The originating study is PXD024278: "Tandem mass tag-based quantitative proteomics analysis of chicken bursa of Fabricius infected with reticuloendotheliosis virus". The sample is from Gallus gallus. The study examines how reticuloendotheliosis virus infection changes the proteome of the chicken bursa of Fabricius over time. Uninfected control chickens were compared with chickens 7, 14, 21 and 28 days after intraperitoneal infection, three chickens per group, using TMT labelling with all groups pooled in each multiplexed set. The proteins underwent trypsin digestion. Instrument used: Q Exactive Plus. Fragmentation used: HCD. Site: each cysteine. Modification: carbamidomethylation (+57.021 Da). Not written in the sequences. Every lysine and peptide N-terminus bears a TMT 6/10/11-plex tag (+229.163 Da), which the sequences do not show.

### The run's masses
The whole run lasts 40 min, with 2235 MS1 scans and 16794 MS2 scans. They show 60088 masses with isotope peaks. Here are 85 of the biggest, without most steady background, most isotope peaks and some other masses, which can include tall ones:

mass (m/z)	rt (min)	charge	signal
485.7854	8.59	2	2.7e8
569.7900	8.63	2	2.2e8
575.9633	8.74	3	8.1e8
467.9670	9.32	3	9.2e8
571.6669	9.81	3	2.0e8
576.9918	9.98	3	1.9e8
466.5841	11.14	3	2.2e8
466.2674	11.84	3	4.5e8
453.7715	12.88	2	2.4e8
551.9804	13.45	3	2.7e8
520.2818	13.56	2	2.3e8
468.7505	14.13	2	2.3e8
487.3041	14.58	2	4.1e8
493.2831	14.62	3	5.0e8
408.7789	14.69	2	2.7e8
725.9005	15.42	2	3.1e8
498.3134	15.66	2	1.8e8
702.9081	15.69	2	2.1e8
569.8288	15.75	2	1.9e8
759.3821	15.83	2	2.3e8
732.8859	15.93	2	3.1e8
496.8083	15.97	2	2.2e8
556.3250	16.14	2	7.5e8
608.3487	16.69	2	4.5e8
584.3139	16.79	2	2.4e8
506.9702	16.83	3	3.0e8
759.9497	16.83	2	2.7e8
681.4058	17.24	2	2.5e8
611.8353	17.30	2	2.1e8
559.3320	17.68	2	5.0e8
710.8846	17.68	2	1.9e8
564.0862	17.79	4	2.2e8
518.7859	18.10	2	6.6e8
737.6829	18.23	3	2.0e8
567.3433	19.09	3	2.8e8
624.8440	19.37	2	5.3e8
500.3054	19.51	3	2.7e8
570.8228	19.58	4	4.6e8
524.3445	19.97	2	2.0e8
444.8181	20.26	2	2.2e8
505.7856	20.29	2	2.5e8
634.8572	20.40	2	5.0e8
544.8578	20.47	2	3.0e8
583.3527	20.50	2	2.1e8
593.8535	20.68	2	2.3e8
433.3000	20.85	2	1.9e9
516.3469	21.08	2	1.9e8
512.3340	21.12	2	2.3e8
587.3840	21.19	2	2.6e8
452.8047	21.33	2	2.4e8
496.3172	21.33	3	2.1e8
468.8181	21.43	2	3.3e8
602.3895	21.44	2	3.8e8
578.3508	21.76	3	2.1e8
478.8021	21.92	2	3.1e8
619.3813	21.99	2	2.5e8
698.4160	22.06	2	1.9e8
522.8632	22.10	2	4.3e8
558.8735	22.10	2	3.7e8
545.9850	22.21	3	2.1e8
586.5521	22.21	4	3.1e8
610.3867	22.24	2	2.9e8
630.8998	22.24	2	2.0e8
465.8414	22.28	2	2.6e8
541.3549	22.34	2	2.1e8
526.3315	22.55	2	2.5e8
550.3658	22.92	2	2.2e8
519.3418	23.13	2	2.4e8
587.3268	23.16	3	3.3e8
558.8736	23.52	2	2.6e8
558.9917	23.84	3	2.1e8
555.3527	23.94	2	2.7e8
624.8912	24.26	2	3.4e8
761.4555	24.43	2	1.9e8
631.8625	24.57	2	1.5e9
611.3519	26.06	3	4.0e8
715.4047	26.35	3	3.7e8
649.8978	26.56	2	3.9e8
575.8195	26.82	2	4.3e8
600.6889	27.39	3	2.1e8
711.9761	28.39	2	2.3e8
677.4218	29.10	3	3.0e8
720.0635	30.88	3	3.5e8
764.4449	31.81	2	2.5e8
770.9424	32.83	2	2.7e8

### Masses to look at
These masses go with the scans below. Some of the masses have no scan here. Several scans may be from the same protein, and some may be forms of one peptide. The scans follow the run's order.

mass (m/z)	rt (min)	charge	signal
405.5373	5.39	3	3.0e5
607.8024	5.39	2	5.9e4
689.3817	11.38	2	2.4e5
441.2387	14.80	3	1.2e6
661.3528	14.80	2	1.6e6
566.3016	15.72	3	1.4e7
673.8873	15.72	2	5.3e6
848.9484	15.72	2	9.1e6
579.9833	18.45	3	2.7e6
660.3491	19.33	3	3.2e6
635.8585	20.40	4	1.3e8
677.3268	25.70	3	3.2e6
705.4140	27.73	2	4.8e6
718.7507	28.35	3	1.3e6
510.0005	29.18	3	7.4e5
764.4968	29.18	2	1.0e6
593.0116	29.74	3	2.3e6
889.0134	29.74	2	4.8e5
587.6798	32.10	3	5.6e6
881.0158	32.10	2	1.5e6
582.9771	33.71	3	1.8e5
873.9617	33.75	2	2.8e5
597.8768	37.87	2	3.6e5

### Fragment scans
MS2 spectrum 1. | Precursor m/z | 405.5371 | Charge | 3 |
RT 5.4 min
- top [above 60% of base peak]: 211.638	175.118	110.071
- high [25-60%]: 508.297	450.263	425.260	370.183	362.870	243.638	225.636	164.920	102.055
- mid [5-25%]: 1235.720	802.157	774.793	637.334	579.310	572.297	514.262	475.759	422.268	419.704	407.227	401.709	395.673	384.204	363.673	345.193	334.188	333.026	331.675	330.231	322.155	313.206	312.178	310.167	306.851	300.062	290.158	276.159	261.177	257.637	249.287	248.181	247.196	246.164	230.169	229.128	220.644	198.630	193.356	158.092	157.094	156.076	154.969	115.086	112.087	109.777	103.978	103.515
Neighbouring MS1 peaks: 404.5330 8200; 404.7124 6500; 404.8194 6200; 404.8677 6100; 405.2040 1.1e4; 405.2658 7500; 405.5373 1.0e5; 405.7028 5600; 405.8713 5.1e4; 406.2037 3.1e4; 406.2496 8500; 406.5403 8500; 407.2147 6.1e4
Best candidate: M(+15.99)HEM(+15.99)LHR
ID confidence: 99%
Source protein: AP-3 complex subunit beta (AP3B1, A0A8V0YIV3)
Fragment assignments: 175.118 (y(1)), 312.178 (y(2)), 425.260 (y(3)), 572.297 (y(4)), 419.704 (y(6)++), 514.262 (b(2)), 257.637 (b(2)++), 322.155 (b(3)++), 395.673 (b(4)++), 158.092 (y(1)-NH3), 508.297 (y(4)-CH4SO), 450.263 (b(2)-CH4SO), 579.310 (b(3)-CH4SO), 384.204 (precursor-CH4SO+++), 102.055 (Imm-E), 110.071 (Imm-H), 112.087 (Imm-R-NH3), 230.169 (whole tag)

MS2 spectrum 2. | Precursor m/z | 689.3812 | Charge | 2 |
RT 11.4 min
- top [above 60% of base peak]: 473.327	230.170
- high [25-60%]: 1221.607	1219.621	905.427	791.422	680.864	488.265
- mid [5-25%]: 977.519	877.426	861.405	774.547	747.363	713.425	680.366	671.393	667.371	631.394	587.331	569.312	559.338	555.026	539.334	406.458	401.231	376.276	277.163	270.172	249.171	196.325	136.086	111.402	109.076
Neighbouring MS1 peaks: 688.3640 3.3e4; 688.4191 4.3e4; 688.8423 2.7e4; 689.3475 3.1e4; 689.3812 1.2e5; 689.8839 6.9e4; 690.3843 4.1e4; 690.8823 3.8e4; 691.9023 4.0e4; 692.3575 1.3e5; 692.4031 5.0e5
Best candidate: GNSVCGTPK
ID confidence: 99%
Source protein: Chromatin-remodeling ATPase INO80 (INO80, A0A8V0ZPN6)
Fragment assignments: 376.276 (y(1)), 473.327 (y(2)), 631.394 (y(4)), 791.422 (y(5)), 977.519 (y(7)), 401.231 (b(2)), 488.265 (b(3)), 587.331 (b(4)), 747.363 (b(5)), 905.427 (b(7)), 569.312 (b(4)-H2O), 559.338 (a(4)), 680.366 (precursor-H2O++), 680.864 (precursor-NH3++), 230.170 (whole tag)

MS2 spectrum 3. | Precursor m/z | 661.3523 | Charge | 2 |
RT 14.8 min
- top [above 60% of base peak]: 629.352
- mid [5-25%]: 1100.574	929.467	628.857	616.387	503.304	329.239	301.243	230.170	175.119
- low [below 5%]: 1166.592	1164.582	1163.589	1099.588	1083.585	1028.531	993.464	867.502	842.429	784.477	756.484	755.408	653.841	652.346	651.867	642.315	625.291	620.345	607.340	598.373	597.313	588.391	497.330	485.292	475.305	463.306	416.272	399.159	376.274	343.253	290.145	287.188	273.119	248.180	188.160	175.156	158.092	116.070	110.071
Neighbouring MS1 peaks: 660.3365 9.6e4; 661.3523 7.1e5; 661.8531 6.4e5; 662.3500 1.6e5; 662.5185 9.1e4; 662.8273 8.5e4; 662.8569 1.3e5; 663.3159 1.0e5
Best candidate: VSSLPAM(+15.99)TDR
ID confidence: 99%
Source protein: Mediator of RNA polymerase II transcription subunit 1 (MED1, E1BUI5)
Fragment assignments: 175.119 (y(1)), 290.145 (y(2)), 993.464 (y(9)), 329.239 (b(1)), 416.272 (b(2)), 503.304 (b(3)), 616.387 (b(4)), 784.477 (b(6)), 158.092 (y(1)-NH3), 273.119 (y(2)-NH3), 755.408 (y(7)-CH4SO), 929.467 (y(9)-CH4SO), 485.292 (b(3)-H2O), 598.373 (b(4)-H2O), 1083.585 (b(9)-CH4SO), 301.243 (a(1)), 475.305 (a(3)), 588.391 (a(4)), 756.484 (a(6)), 629.352 (precursor-CH4SO++), 652.346 (precursor-H2O++), 230.170 (whole tag)

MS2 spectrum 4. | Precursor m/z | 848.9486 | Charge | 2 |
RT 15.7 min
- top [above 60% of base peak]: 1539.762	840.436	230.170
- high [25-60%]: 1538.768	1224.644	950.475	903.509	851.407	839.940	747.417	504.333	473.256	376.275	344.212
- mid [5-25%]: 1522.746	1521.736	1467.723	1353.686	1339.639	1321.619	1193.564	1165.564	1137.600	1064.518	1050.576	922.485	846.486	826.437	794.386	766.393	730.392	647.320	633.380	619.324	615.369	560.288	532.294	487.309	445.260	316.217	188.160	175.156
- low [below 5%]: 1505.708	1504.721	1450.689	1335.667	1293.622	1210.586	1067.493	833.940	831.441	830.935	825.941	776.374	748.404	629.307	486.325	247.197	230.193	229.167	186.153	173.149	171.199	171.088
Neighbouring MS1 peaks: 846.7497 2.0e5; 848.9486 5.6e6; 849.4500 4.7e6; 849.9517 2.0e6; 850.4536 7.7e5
Best candidate: NESSFGVNEQK
ID confidence: 99%
Source protein: Desmoglein 2 (DSG2, A0A8V0XGN8)
Fragment assignments: 376.275 (y(1)), 504.333 (y(2)), 633.380 (y(3)), 747.417 (y(4)), 846.486 (y(5)), 903.509 (y(6)), 1050.576 (y(7)), 1137.600 (y(8)), 1224.644 (y(9)), 1353.686 (y(10)), 344.212 (b(1)), 473.256 (b(2)), 560.288 (b(3)), 647.320 (b(4)), 794.386 (b(5)), 851.407 (b(6)), 950.475 (b(7)), 1064.518 (b(8)), 1193.564 (b(9)), 1321.619 (b(10)), 486.325 (y(2)-H2O), 487.309 (y(2)-NH3), 615.369 (y(3)-H2O), 730.392 (y(4)-NH3), 1335.667 (y(10)-H2O), 629.307 (b(4)-H2O), 776.374 (b(5)-H2O), 316.217 (a(1)), 445.260 (a(2)), 532.294 (a(3)), 619.324 (a(4)), 766.393 (a(5)), 922.485 (a(7)), 1165.564 (a(9)), 1293.622 (a(10)), 839.940 (precursor-H2O++), 840.436 (precursor-NH3++), 230.170 (whole tag)

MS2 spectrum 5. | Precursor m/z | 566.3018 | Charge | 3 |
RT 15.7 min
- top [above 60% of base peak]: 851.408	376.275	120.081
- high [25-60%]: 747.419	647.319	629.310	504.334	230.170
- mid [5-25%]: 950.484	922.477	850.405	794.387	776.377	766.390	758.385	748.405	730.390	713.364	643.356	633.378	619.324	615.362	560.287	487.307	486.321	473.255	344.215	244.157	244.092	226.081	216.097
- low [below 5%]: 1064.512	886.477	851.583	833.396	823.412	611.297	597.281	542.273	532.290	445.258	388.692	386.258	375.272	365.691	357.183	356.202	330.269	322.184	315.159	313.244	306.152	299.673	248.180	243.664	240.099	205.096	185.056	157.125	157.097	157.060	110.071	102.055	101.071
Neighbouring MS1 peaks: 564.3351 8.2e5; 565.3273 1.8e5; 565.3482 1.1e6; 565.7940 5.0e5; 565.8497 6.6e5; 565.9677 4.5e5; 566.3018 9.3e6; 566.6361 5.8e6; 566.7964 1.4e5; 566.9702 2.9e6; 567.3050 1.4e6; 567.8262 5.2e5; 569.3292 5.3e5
Same neutral mass as scan 4, in a different charge state and at about the same time. The peaks in common include scan 4's b(5), b(6), b(7), b(8), y(1), y(2), y(3) and y(4).
Best candidate: NESSFGVNEQK
ID confidence: 99%
Source protein: Desmoglein 2 (DSG2, A0A8V0XGN8)
Fragment assignments: 376.275 (y(1)), 504.334 (y(2)), 633.378 (y(3)), 747.419 (y(4)), 344.215 (b(1)), 473.255 (b(2)), 560.287 (b(3)), 647.319 (b(4)), 794.387 (b(5)), 851.408 (b(6)), 950.484 (b(7)), 1064.512 (b(8)), 486.321 (y(2)-H2O), 487.307 (y(2)-NH3), 244.157 (y(2)-NH3++), 615.362 (y(3)-H2O), 730.390 (y(4)-NH3), 886.477 (y(6)-NH3), 542.273 (b(3)-H2O), 629.310 (b(4)-H2O), 776.377 (b(5)-H2O), 833.396 (b(6)-H2O), 445.258 (a(2)), 532.290 (a(3)), 619.324 (a(4)), 766.390 (a(5)), 823.412 (a(6)), 922.477 (a(7)), 157.097 (int GV), 205.096 (int FG), 216.097 (int NE-CO), 226.081 (int NE-H2O), 244.092 (int NE), 101.071 (Imm-Q), 102.055 (Imm-E), 120.081 (Imm-F), 230.170 (whole tag)

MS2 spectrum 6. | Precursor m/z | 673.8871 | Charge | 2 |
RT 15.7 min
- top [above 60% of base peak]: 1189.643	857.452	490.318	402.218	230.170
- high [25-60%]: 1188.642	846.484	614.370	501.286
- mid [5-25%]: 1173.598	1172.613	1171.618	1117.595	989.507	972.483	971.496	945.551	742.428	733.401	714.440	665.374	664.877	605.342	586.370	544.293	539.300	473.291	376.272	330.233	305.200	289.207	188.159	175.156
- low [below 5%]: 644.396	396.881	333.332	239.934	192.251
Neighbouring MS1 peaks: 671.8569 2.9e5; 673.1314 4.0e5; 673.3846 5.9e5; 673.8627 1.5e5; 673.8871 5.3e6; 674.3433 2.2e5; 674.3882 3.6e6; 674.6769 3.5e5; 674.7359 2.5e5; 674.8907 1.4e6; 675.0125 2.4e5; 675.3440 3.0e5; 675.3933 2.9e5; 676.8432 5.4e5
Best candidate: GDVLQDNK
ID confidence: 99%
Source protein: Mediator of RNA polymerase II transcription subunit 17 (MED17, Q5ZID1)
Fragment assignments: 376.272 (y(1)), 490.318 (y(2)), 605.342 (y(3)), 733.401 (y(4)), 846.484 (y(5)), 945.551 (y(6)), 402.218 (b(2)), 501.286 (b(3)), 614.370 (b(4)), 742.428 (b(5)), 857.452 (b(6)), 971.496 (b(7)), 664.877 (precursor-H2O++), 665.374 (precursor-NH3++), 230.170 (whole tag)

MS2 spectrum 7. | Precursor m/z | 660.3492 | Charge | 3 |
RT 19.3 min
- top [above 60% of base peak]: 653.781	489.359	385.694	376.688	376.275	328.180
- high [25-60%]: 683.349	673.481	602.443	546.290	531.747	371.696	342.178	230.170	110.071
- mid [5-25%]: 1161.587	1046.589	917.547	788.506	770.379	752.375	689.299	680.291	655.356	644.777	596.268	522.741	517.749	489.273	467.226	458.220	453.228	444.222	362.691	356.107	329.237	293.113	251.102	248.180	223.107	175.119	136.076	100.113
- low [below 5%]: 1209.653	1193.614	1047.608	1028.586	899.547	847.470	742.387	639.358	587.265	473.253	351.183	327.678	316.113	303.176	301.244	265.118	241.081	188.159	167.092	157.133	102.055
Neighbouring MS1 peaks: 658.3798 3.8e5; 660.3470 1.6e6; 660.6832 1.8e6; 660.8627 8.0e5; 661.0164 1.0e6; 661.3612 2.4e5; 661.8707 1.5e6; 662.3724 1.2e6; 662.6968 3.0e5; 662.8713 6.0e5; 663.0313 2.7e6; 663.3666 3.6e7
Best candidate: VCGHSYEEDAILK
ID confidence: 99%
Source protein: E3 SUMO-protein ligase NSE2 (NSMCE2, A0A8V0Y3R7)
Fragment assignments: 376.275 (y(1)), 489.359 (y(2)), 602.443 (y(3)), 673.481 (y(4)), 788.506 (y(5)), 917.547 (y(6)), 1046.589 (y(7)), 1209.653 (y(8)), 329.237 (b(1)), 489.273 (b(2)), 546.290 (b(3)), 683.349 (b(4)), 342.178 (b(4)++), 770.379 (b(5)), 385.694 (b(5)++), 467.226 (b(6)++), 531.747 (b(7)++), 596.268 (b(8)++), 653.781 (b(9)++), 689.299 (b(10)++), 1028.586 (y(7)-H2O), 752.375 (b(5)-H2O), 376.688 (b(5)-H2O++), 458.220 (b(6)-H2O++), 522.741 (b(7)-H2O++), 587.265 (b(8)-H2O++), 644.777 (b(9)-H2O++), 680.291 (b(10)-H2O++), 301.244 (a(1)), 655.356 (a(4)), 742.387 (a(5)), 223.107 (int SY-CO), 251.102 (int SY), 265.118 (int YE-CO), 293.113 (int YE), 316.113 (int EDA), 102.055 (Imm-E), 110.071 (Imm-H), 136.076 (Imm-Y), 230.170 (whole tag)

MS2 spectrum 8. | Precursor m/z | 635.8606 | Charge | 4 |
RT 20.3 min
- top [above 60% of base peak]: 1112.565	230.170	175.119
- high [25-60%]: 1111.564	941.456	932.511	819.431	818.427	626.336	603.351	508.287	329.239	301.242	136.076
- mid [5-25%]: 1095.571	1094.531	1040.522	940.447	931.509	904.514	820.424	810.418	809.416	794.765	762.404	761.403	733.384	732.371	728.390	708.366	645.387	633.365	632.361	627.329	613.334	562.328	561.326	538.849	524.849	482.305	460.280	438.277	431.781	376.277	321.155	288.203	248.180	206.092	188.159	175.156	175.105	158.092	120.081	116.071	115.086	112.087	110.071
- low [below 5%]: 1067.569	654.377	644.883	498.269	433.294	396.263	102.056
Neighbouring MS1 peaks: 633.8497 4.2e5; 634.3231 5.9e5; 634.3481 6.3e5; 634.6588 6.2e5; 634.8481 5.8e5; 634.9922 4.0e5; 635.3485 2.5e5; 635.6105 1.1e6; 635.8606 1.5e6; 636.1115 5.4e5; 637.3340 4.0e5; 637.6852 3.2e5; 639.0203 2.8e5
Best candidate: KGFATIPDCSEETLRK isolated at M+1
ID confidence: 75%
Alternatives: other [25%]
Source protein: Desmoglein 2 (DSG2, A0A8V0XGN8), if the peptide is right
Fragment assignments: 376.277 (y(1)), 438.277 (y(5)++), 626.336 (y(8)++), 732.371 (y(10)++), 396.263 (b(3)++), 431.781 (b(4)++), 482.305 (b(5)++), 538.849 (b(6)++), 644.883 (b(8)++), 102.056 (Imm-E), 112.087 (Imm-R-NH3), 120.081 (Imm-F), 230.170 (whole tag), 645.387 (b(8)++ iso1)

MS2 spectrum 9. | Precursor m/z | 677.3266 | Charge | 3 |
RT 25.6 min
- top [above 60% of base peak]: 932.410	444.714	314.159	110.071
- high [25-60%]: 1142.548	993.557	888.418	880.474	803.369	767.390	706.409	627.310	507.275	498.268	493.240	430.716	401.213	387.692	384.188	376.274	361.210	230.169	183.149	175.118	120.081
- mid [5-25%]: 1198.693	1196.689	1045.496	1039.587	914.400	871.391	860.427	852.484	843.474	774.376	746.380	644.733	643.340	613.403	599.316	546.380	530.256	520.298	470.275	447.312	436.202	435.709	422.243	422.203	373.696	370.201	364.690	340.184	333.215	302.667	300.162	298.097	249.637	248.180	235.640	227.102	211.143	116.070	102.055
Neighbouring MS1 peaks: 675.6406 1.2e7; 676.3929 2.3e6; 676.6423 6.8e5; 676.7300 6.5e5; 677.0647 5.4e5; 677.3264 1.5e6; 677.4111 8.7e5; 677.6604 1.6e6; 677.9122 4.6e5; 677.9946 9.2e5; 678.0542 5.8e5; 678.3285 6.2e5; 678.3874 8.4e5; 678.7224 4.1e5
Best candidate: MHEFNPIECLEPER
ID confidence: 99%
Source protein: AP-3 complex subunit beta (AP3B1, A0A8V0YIV3)
Fragment assignments: 175.118 (y(1)), 401.213 (y(3)), 530.256 (y(4)), 643.340 (y(5)), 803.369 (y(6)), 932.410 (y(7)), 1045.496 (y(8)), 1142.548 (y(9)), 361.210 (b(1)), 498.268 (b(2)), 249.637 (b(2)++), 627.310 (b(3)), 314.159 (b(3)++), 774.376 (b(4)), 387.692 (b(4)++), 888.418 (b(5)), 444.714 (b(5)++), 493.240 (b(6)++), 384.188 (y(3)-NH3), 914.400 (y(7)-H2O), 871.391 (b(5)-NH3), 435.709 (b(5)-H2O++), 436.202 (b(5)-NH3++), 333.215 (a(1)), 470.275 (a(2)), 599.316 (a(3)), 746.380 (a(4)), 860.427 (a(5)), 183.149 (int PI-CO), 211.143 (int PI), 227.102 (int EP), 340.184 (int PIE), 102.055 (Imm-E), 110.071 (Imm-H), 120.081 (Imm-F), 230.169 (whole tag)
Probable co-eluting peptide: YNPYLIPVHCVAK (3+), giving 376.274 (y(1)), 447.312 (y(2)), 507.275 (b(2)), 546.380 (y(3)), 706.409 (y(4)), 767.390 (b(4)), 880.474 (b(5)), 993.557 (b(6)), 1039.587 (y(7))

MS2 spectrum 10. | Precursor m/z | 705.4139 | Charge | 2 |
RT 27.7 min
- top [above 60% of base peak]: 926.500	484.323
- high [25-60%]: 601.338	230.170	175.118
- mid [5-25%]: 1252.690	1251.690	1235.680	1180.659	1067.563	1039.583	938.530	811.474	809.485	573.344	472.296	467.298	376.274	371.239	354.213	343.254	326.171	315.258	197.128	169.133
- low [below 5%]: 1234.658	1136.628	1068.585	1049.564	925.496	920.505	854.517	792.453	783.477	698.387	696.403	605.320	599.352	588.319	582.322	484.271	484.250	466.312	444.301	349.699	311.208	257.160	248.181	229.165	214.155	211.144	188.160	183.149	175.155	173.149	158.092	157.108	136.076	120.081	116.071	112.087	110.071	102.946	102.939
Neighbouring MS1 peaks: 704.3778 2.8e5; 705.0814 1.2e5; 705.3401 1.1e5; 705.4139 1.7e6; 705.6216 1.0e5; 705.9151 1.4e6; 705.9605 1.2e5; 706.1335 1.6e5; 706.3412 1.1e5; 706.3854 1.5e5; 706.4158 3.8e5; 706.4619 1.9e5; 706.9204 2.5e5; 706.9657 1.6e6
Best candidate: LEEPIDLPVR
ID confidence: 99%
Source protein: Desmoglein 2 (DSG2, A0A8V0XGN8)
Fragment assignments: 175.118 (y(1)), 371.239 (y(3)), 484.323 (y(4)), 599.352 (y(5)), 809.485 (y(7)), 938.530 (y(8)), 1067.563 (y(9)), 343.254 (b(1)), 472.296 (b(2)), 601.338 (b(3)), 698.387 (b(4)), 811.474 (b(5)), 926.500 (b(6)), 1039.583 (b(7)), 1136.628 (b(8)), 157.108 (y(1)-H2O), 158.092 (y(1)-NH3), 257.160 (y(2)-NH3), 354.213 (y(3)-NH3), 466.312 (y(4)-H2O), 467.298 (y(4)-NH3), 582.322 (y(5)-NH3), 792.453 (y(7)-NH3), 1049.564 (y(9)-H2O), 315.258 (a(1)), 444.301 (a(2)), 573.344 (a(3)), 783.477 (a(5)), 696.403 (precursor-H2O++), 169.133 (int PV-CO), 183.149 (int PI-CO), 197.128 (int PV), 211.144 (int PI), 326.171 (int PID), 112.087 (Imm-R-NH3), 230.170 (whole tag)

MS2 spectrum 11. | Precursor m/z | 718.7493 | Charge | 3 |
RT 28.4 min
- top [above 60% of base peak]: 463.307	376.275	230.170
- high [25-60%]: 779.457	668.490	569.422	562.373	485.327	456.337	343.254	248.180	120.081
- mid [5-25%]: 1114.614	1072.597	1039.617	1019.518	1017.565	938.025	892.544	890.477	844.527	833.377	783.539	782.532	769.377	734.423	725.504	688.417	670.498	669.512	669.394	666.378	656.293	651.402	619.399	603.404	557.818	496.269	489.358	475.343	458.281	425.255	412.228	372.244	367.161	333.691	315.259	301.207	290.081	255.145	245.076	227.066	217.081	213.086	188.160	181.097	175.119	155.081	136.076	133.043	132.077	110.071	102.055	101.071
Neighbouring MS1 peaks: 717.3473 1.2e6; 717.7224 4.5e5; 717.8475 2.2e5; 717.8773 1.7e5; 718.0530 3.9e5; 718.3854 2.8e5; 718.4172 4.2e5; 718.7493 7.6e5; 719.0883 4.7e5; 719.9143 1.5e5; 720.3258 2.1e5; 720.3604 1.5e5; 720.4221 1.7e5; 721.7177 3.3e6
Best candidate: HEVALIFPGPDSVSVK isolated at M+1
ID confidence: 99%
Source protein: tRNA-uridine aminocarboxypropyltransferase 1 (DTWD1, A0A3Q2U7Z9)
Fragment assignments: 376.275 (y(1)), 475.343 (y(2)), 562.373 (y(3)), 1017.565 (y(8)), 1114.614 (y(9)), 557.818 (y(9)++), 496.269 (b(2)), 666.378 (b(4)), 333.691 (b(4)++), 779.457 (b(5)), 892.544 (b(6)), 1039.617 (b(7)), 367.161 (int PGPD), 102.055 (Imm-E), 110.071 (Imm-H), 120.081 (Imm-F), 230.170 (whole tag)

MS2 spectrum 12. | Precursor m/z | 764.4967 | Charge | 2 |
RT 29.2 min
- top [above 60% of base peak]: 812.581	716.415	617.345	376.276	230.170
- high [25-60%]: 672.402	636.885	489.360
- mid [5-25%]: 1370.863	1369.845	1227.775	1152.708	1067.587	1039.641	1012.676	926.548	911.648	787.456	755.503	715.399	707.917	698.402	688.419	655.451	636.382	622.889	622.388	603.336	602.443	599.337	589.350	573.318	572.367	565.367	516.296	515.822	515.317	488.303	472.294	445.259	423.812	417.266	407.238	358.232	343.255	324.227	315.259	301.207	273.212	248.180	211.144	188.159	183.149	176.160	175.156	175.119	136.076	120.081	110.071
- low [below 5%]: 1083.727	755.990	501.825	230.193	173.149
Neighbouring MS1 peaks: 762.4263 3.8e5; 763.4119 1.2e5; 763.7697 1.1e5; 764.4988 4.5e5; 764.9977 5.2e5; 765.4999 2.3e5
Best candidate: AGSATVPLLIK
ID confidence: 99%
Source protein: Desmoglein 2 (DSG2, A0A8V0XGN8)
Fragment assignments: 376.276 (y(1)), 489.360 (y(2)), 602.443 (y(3)), 812.581 (y(5)), 911.648 (y(6)), 1083.727 (y(8)), 1227.775 (y(10)), 301.207 (b(1)), 358.232 (b(2)), 445.259 (b(3)), 516.296 (b(4)), 617.345 (b(5)), 716.415 (b(6)), 926.548 (b(8)), 1039.641 (b(9)), 1152.708 (b(10)), 599.337 (b(5)-H2O), 698.402 (b(6)-H2O), 273.212 (a(1)), 417.266 (a(3)), 488.303 (a(4)), 589.350 (a(5)), 688.419 (a(6)), 755.990 (precursor-NH3++), 183.149 (int PL-CO), 211.144 (int PL), 324.227 (int PLL), 230.170 (whole tag)

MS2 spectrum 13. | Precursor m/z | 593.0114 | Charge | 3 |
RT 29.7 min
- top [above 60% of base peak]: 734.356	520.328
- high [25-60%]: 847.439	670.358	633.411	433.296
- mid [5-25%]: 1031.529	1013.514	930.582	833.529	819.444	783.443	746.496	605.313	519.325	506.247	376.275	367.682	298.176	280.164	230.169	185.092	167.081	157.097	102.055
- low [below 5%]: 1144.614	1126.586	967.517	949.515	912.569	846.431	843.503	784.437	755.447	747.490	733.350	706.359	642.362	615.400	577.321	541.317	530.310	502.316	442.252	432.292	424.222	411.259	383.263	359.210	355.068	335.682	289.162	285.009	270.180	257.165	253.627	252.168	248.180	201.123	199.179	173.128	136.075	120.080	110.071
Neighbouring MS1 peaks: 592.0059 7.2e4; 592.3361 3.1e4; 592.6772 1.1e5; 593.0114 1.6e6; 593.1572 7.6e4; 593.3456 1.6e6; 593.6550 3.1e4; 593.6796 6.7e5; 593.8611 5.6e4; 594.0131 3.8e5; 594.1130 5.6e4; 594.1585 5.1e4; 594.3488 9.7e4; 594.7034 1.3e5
Best candidate: EM(+15.99)VEIPSLLSGK
ID confidence: 99%
Source protein: Desmoglein 2 (DSG2, A0A8V0XGN8)
Fragment assignments: 376.275 (y(1)), 433.296 (y(2)), 520.328 (y(3)), 633.411 (y(4)), 746.496 (y(5)), 833.529 (y(6)), 930.582 (y(7)), 359.210 (b(1)), 506.247 (b(2)), 605.313 (b(3)), 734.356 (b(4)), 847.439 (b(5)), 1031.529 (b(7)), 1144.614 (b(8)), 502.316 (y(3)-H2O), 615.400 (y(4)-H2O), 912.569 (y(7)-H2O), 541.317 (b(3)-CH4SO), 670.358 (b(4)-CH4SO), 783.443 (b(5)-CH4SO), 1013.514 (b(7)-H2O), 577.321 (a(3)), 706.359 (a(4)), 819.444 (a(5)), 157.097 (int PS-CO), 167.081 (int PS-H2O), 173.128 (int SL-CO), 185.092 (int PS), 201.123 (int SL), 280.164 (int IPS-H2O), 298.176 (int IPS), 411.259 (int IPSL), 102.055 (Imm-E), 230.169 (whole tag)

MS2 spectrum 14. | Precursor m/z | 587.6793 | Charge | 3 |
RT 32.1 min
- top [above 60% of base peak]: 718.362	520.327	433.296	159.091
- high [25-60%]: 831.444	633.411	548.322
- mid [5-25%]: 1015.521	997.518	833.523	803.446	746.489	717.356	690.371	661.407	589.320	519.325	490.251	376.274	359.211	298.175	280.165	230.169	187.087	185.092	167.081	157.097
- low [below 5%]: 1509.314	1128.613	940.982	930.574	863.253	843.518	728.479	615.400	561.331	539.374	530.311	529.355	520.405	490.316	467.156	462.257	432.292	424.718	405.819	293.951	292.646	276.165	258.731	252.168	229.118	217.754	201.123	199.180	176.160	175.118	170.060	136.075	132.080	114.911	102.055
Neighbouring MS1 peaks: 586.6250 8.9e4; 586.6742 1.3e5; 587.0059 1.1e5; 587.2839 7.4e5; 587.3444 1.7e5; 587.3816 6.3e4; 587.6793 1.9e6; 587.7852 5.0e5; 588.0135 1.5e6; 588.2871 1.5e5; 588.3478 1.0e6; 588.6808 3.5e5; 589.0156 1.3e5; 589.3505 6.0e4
Compared with scan 13, the neutral mass is about 16.00 Da lighter. Shared peaks include that scan's b(1), y(1), y(2), y(3), y(4), y(5), y(6) and y(7). Moved by the same mass: scan 13's b(2) to 490.251, b(3) to 589.320, b(4) to 718.362, b(5) to 831.444, b(7) to 1015.521.
Best candidate: EMVEIPSLLSGK
ID confidence: 99%
Source protein: Desmoglein 2 (DSG2, A0A8V0XGN8)
Fragment assignments: 376.274 (y(1)), 433.296 (y(2)), 520.327 (y(3)), 633.411 (y(4)), 746.489 (y(5)), 833.523 (y(6)), 930.574 (y(7)), 359.211 (b(1)), 490.251 (b(2)), 589.320 (b(3)), 718.362 (b(4)), 831.444 (b(5)), 1015.521 (b(7)), 1128.613 (b(8)), 615.400 (y(4)-H2O), 728.479 (y(5)-H2O), 997.518 (b(7)-H2O), 462.257 (a(2)), 690.371 (a(4)), 803.446 (a(5)), 157.097 (int PS-CO), 167.081 (int PS-H2O), 185.092 (int PS), 201.123 (int SL), 229.118 (int VE), 280.165 (int IPS-H2O), 298.175 (int IPS), 102.055 (Imm-E), 230.169 (whole tag)

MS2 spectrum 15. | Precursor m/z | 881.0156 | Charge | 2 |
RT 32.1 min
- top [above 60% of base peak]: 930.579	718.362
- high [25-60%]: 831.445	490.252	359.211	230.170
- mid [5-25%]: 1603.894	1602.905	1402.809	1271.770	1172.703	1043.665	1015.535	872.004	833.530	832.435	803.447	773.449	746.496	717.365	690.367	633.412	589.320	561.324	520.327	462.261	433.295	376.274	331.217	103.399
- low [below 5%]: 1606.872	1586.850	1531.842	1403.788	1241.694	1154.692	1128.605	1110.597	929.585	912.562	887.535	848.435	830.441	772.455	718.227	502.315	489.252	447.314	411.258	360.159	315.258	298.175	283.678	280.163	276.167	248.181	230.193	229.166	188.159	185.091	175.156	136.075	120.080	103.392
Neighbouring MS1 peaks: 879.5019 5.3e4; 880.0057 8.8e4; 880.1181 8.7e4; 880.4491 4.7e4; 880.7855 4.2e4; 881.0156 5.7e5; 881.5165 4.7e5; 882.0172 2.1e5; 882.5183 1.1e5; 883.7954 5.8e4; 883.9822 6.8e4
The same neutral mass as scan 14, at another charge and at about the same time. Shared peaks include that scan's b(8), y(1), y(2), y(3), y(4), y(5), y(6) and y(7).
Best candidate: EMVEIPSLLSGK
ID confidence: 99%
Source protein: Desmoglein 2 (DSG2, A0A8V0XGN8)
Fragment assignments: 376.274 (y(1)), 433.295 (y(2)), 520.327 (y(3)), 633.412 (y(4)), 746.496 (y(5)), 833.530 (y(6)), 930.579 (y(7)), 1043.665 (y(8)), 1172.703 (y(9)), 1271.770 (y(10)), 1402.809 (y(11)), 359.211 (b(1)), 490.252 (b(2)), 589.320 (b(3)), 718.362 (b(4)), 831.445 (b(5)), 1015.535 (b(7)), 1128.605 (b(8)), 1241.694 (b(9)), 502.315 (y(3)-H2O), 912.562 (y(7)-H2O), 1154.692 (y(9)-H2O), 1110.597 (b(8)-H2O), 331.217 (a(1)), 462.261 (a(2)), 561.324 (a(3)), 690.367 (a(4)), 803.447 (a(5)), 872.004 (precursor-H2O++), 185.091 (int PS), 280.163 (int IPS-H2O), 298.175 (int IPS), 360.159 (int MVE), 411.258 (int IPSL), 230.170 (whole tag)

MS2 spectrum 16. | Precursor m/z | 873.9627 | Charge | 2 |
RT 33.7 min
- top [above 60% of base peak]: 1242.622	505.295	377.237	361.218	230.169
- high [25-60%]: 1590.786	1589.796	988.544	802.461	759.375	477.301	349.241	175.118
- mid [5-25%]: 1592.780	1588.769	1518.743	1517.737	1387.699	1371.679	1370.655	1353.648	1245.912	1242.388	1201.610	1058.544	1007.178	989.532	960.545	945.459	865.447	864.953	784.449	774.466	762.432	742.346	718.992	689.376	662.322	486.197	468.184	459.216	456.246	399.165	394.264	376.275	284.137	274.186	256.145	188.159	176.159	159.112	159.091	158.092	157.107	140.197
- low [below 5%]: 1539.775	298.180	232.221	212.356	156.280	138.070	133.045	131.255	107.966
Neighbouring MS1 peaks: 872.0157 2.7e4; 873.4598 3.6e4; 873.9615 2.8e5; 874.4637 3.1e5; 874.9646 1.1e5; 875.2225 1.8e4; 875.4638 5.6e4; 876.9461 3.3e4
Best candidate: FQPSLWPWDSVR
ID confidence: 99%
Source protein: Mediator of RNA polymerase II transcription subunit 17 (MED17, Q5ZID1)
Fragment assignments: 175.118 (y(1)), 274.186 (y(2)), 361.218 (y(3)), 662.322 (y(5)), 759.375 (y(6)), 945.459 (y(7)), 1058.544 (y(8)), 1242.622 (y(10)), 377.237 (b(1)), 505.295 (b(2)), 689.376 (b(4)), 802.461 (b(5)), 988.544 (b(6)), 157.107 (y(1)-H2O), 158.092 (y(1)-NH3), 459.216 (y(4)-NH3), 742.346 (y(6)-NH3), 1353.648 (y(11)-NH3), 784.449 (b(5)-H2O), 349.241 (a(1)), 477.301 (a(2)), 774.466 (a(5)), 960.545 (a(6)), 864.953 (precursor-H2O++), 865.447 (precursor-NH3++), 256.145 (int WP-CO), 284.137 (int WP), 399.165 (int PWD), 486.197 (int PWDS), 159.091 (Imm-W), 230.169 (whole tag)

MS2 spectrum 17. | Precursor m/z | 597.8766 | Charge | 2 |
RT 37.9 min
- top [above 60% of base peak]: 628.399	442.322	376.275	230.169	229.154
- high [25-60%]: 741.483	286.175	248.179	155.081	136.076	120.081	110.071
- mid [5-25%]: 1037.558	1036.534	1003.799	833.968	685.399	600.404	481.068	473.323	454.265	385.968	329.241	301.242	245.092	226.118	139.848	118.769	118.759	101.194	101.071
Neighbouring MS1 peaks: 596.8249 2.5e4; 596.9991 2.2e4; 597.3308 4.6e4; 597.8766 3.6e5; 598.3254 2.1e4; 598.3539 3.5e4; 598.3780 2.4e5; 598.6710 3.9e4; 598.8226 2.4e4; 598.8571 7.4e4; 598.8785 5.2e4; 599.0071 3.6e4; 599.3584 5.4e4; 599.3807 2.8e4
Best candidate: VLWIPAGPL
ID confidence: 99%
Source protein: Discs large MAGUK scaffold protein 5 (DLG5, A0A8V0ZNH6)
Fragment assignments: 229.154 (y(2)), 286.175 (y(3)), 454.265 (y(5)), 329.241 (b(1)), 442.322 (b(2)), 628.399 (b(3)), 741.483 (b(4)), 301.242 (a(1)), 600.404 (a(3)), 155.081 (int GP), 226.118 (int PAG), 230.169 (whole tag)

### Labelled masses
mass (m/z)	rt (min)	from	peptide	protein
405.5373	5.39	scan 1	M(+15.99)HEM(+15.99)LHR	AP3B1
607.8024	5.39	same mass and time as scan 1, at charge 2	M(+15.99)HEM(+15.99)LHR	AP3B1
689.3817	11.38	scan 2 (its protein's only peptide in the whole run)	GNSVCGTPK	INO80 (rests on one peptide)
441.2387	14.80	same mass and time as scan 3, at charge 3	VSSLPAM(+15.99)TDR	MED1
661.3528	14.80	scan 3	VSSLPAM(+15.99)TDR	MED1
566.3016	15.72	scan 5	NESSFGVNEQK	DSG2
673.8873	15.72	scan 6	GDVLQDNK	MED17
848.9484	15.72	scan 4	NESSFGVNEQK	DSG2
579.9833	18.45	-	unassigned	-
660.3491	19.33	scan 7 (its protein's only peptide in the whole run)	VCGHSYEEDAILK	NSMCE2 (rests on one peptide)
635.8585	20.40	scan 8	KGFATIPDCSEETLRK isolated at M+1 (uncertain)	DSG2, if the peptide is right
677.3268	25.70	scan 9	MHEFNPIECLEPER	AP3B1
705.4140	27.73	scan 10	LEEPIDLPVR	DSG2
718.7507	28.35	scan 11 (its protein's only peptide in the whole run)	HEVALIFPGPDSVSVK isolated at M+1	DTWD1 (rests on one peptide)
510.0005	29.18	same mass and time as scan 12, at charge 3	AGSATVPLLIK	DSG2
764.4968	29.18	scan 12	AGSATVPLLIK	DSG2
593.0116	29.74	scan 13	EM(+15.99)VEIPSLLSGK	DSG2
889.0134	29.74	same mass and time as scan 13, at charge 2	EM(+15.99)VEIPSLLSGK	DSG2
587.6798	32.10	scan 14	EMVEIPSLLSGK	DSG2
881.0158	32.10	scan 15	EMVEIPSLLSGK	DSG2
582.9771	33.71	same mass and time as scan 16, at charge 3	FQPSLWPWDSVR	MED17
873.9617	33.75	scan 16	FQPSLWPWDSVR	MED17
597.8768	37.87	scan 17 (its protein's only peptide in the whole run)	VLWIPAGPL	DLG5 (rests on one peptide)

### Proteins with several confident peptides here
- Scans 1 and 9: 2 peptides of AP-3 complex subunit beta (AP3B1, A0A8V0YIV3). These scans cover residues 889-895 and 949-962 of its 1113 residues.
- Scans 4, 5, 10, 12, 13, 14 and 15: 4 peptides of Desmoglein 2 (DSG2, A0A8V0XGN8). These scans cover residues 137-146, 556-566, 853-863 and 967-978 of its 1097 residues. Scan 8 may belong here too.
- Scans 6 and 16: 2 peptides of Mediator of RNA polymerase II transcription subunit 17 (MED17, Q5ZID1). These scans cover residues 82-93 and 601-608 of its 643 residues.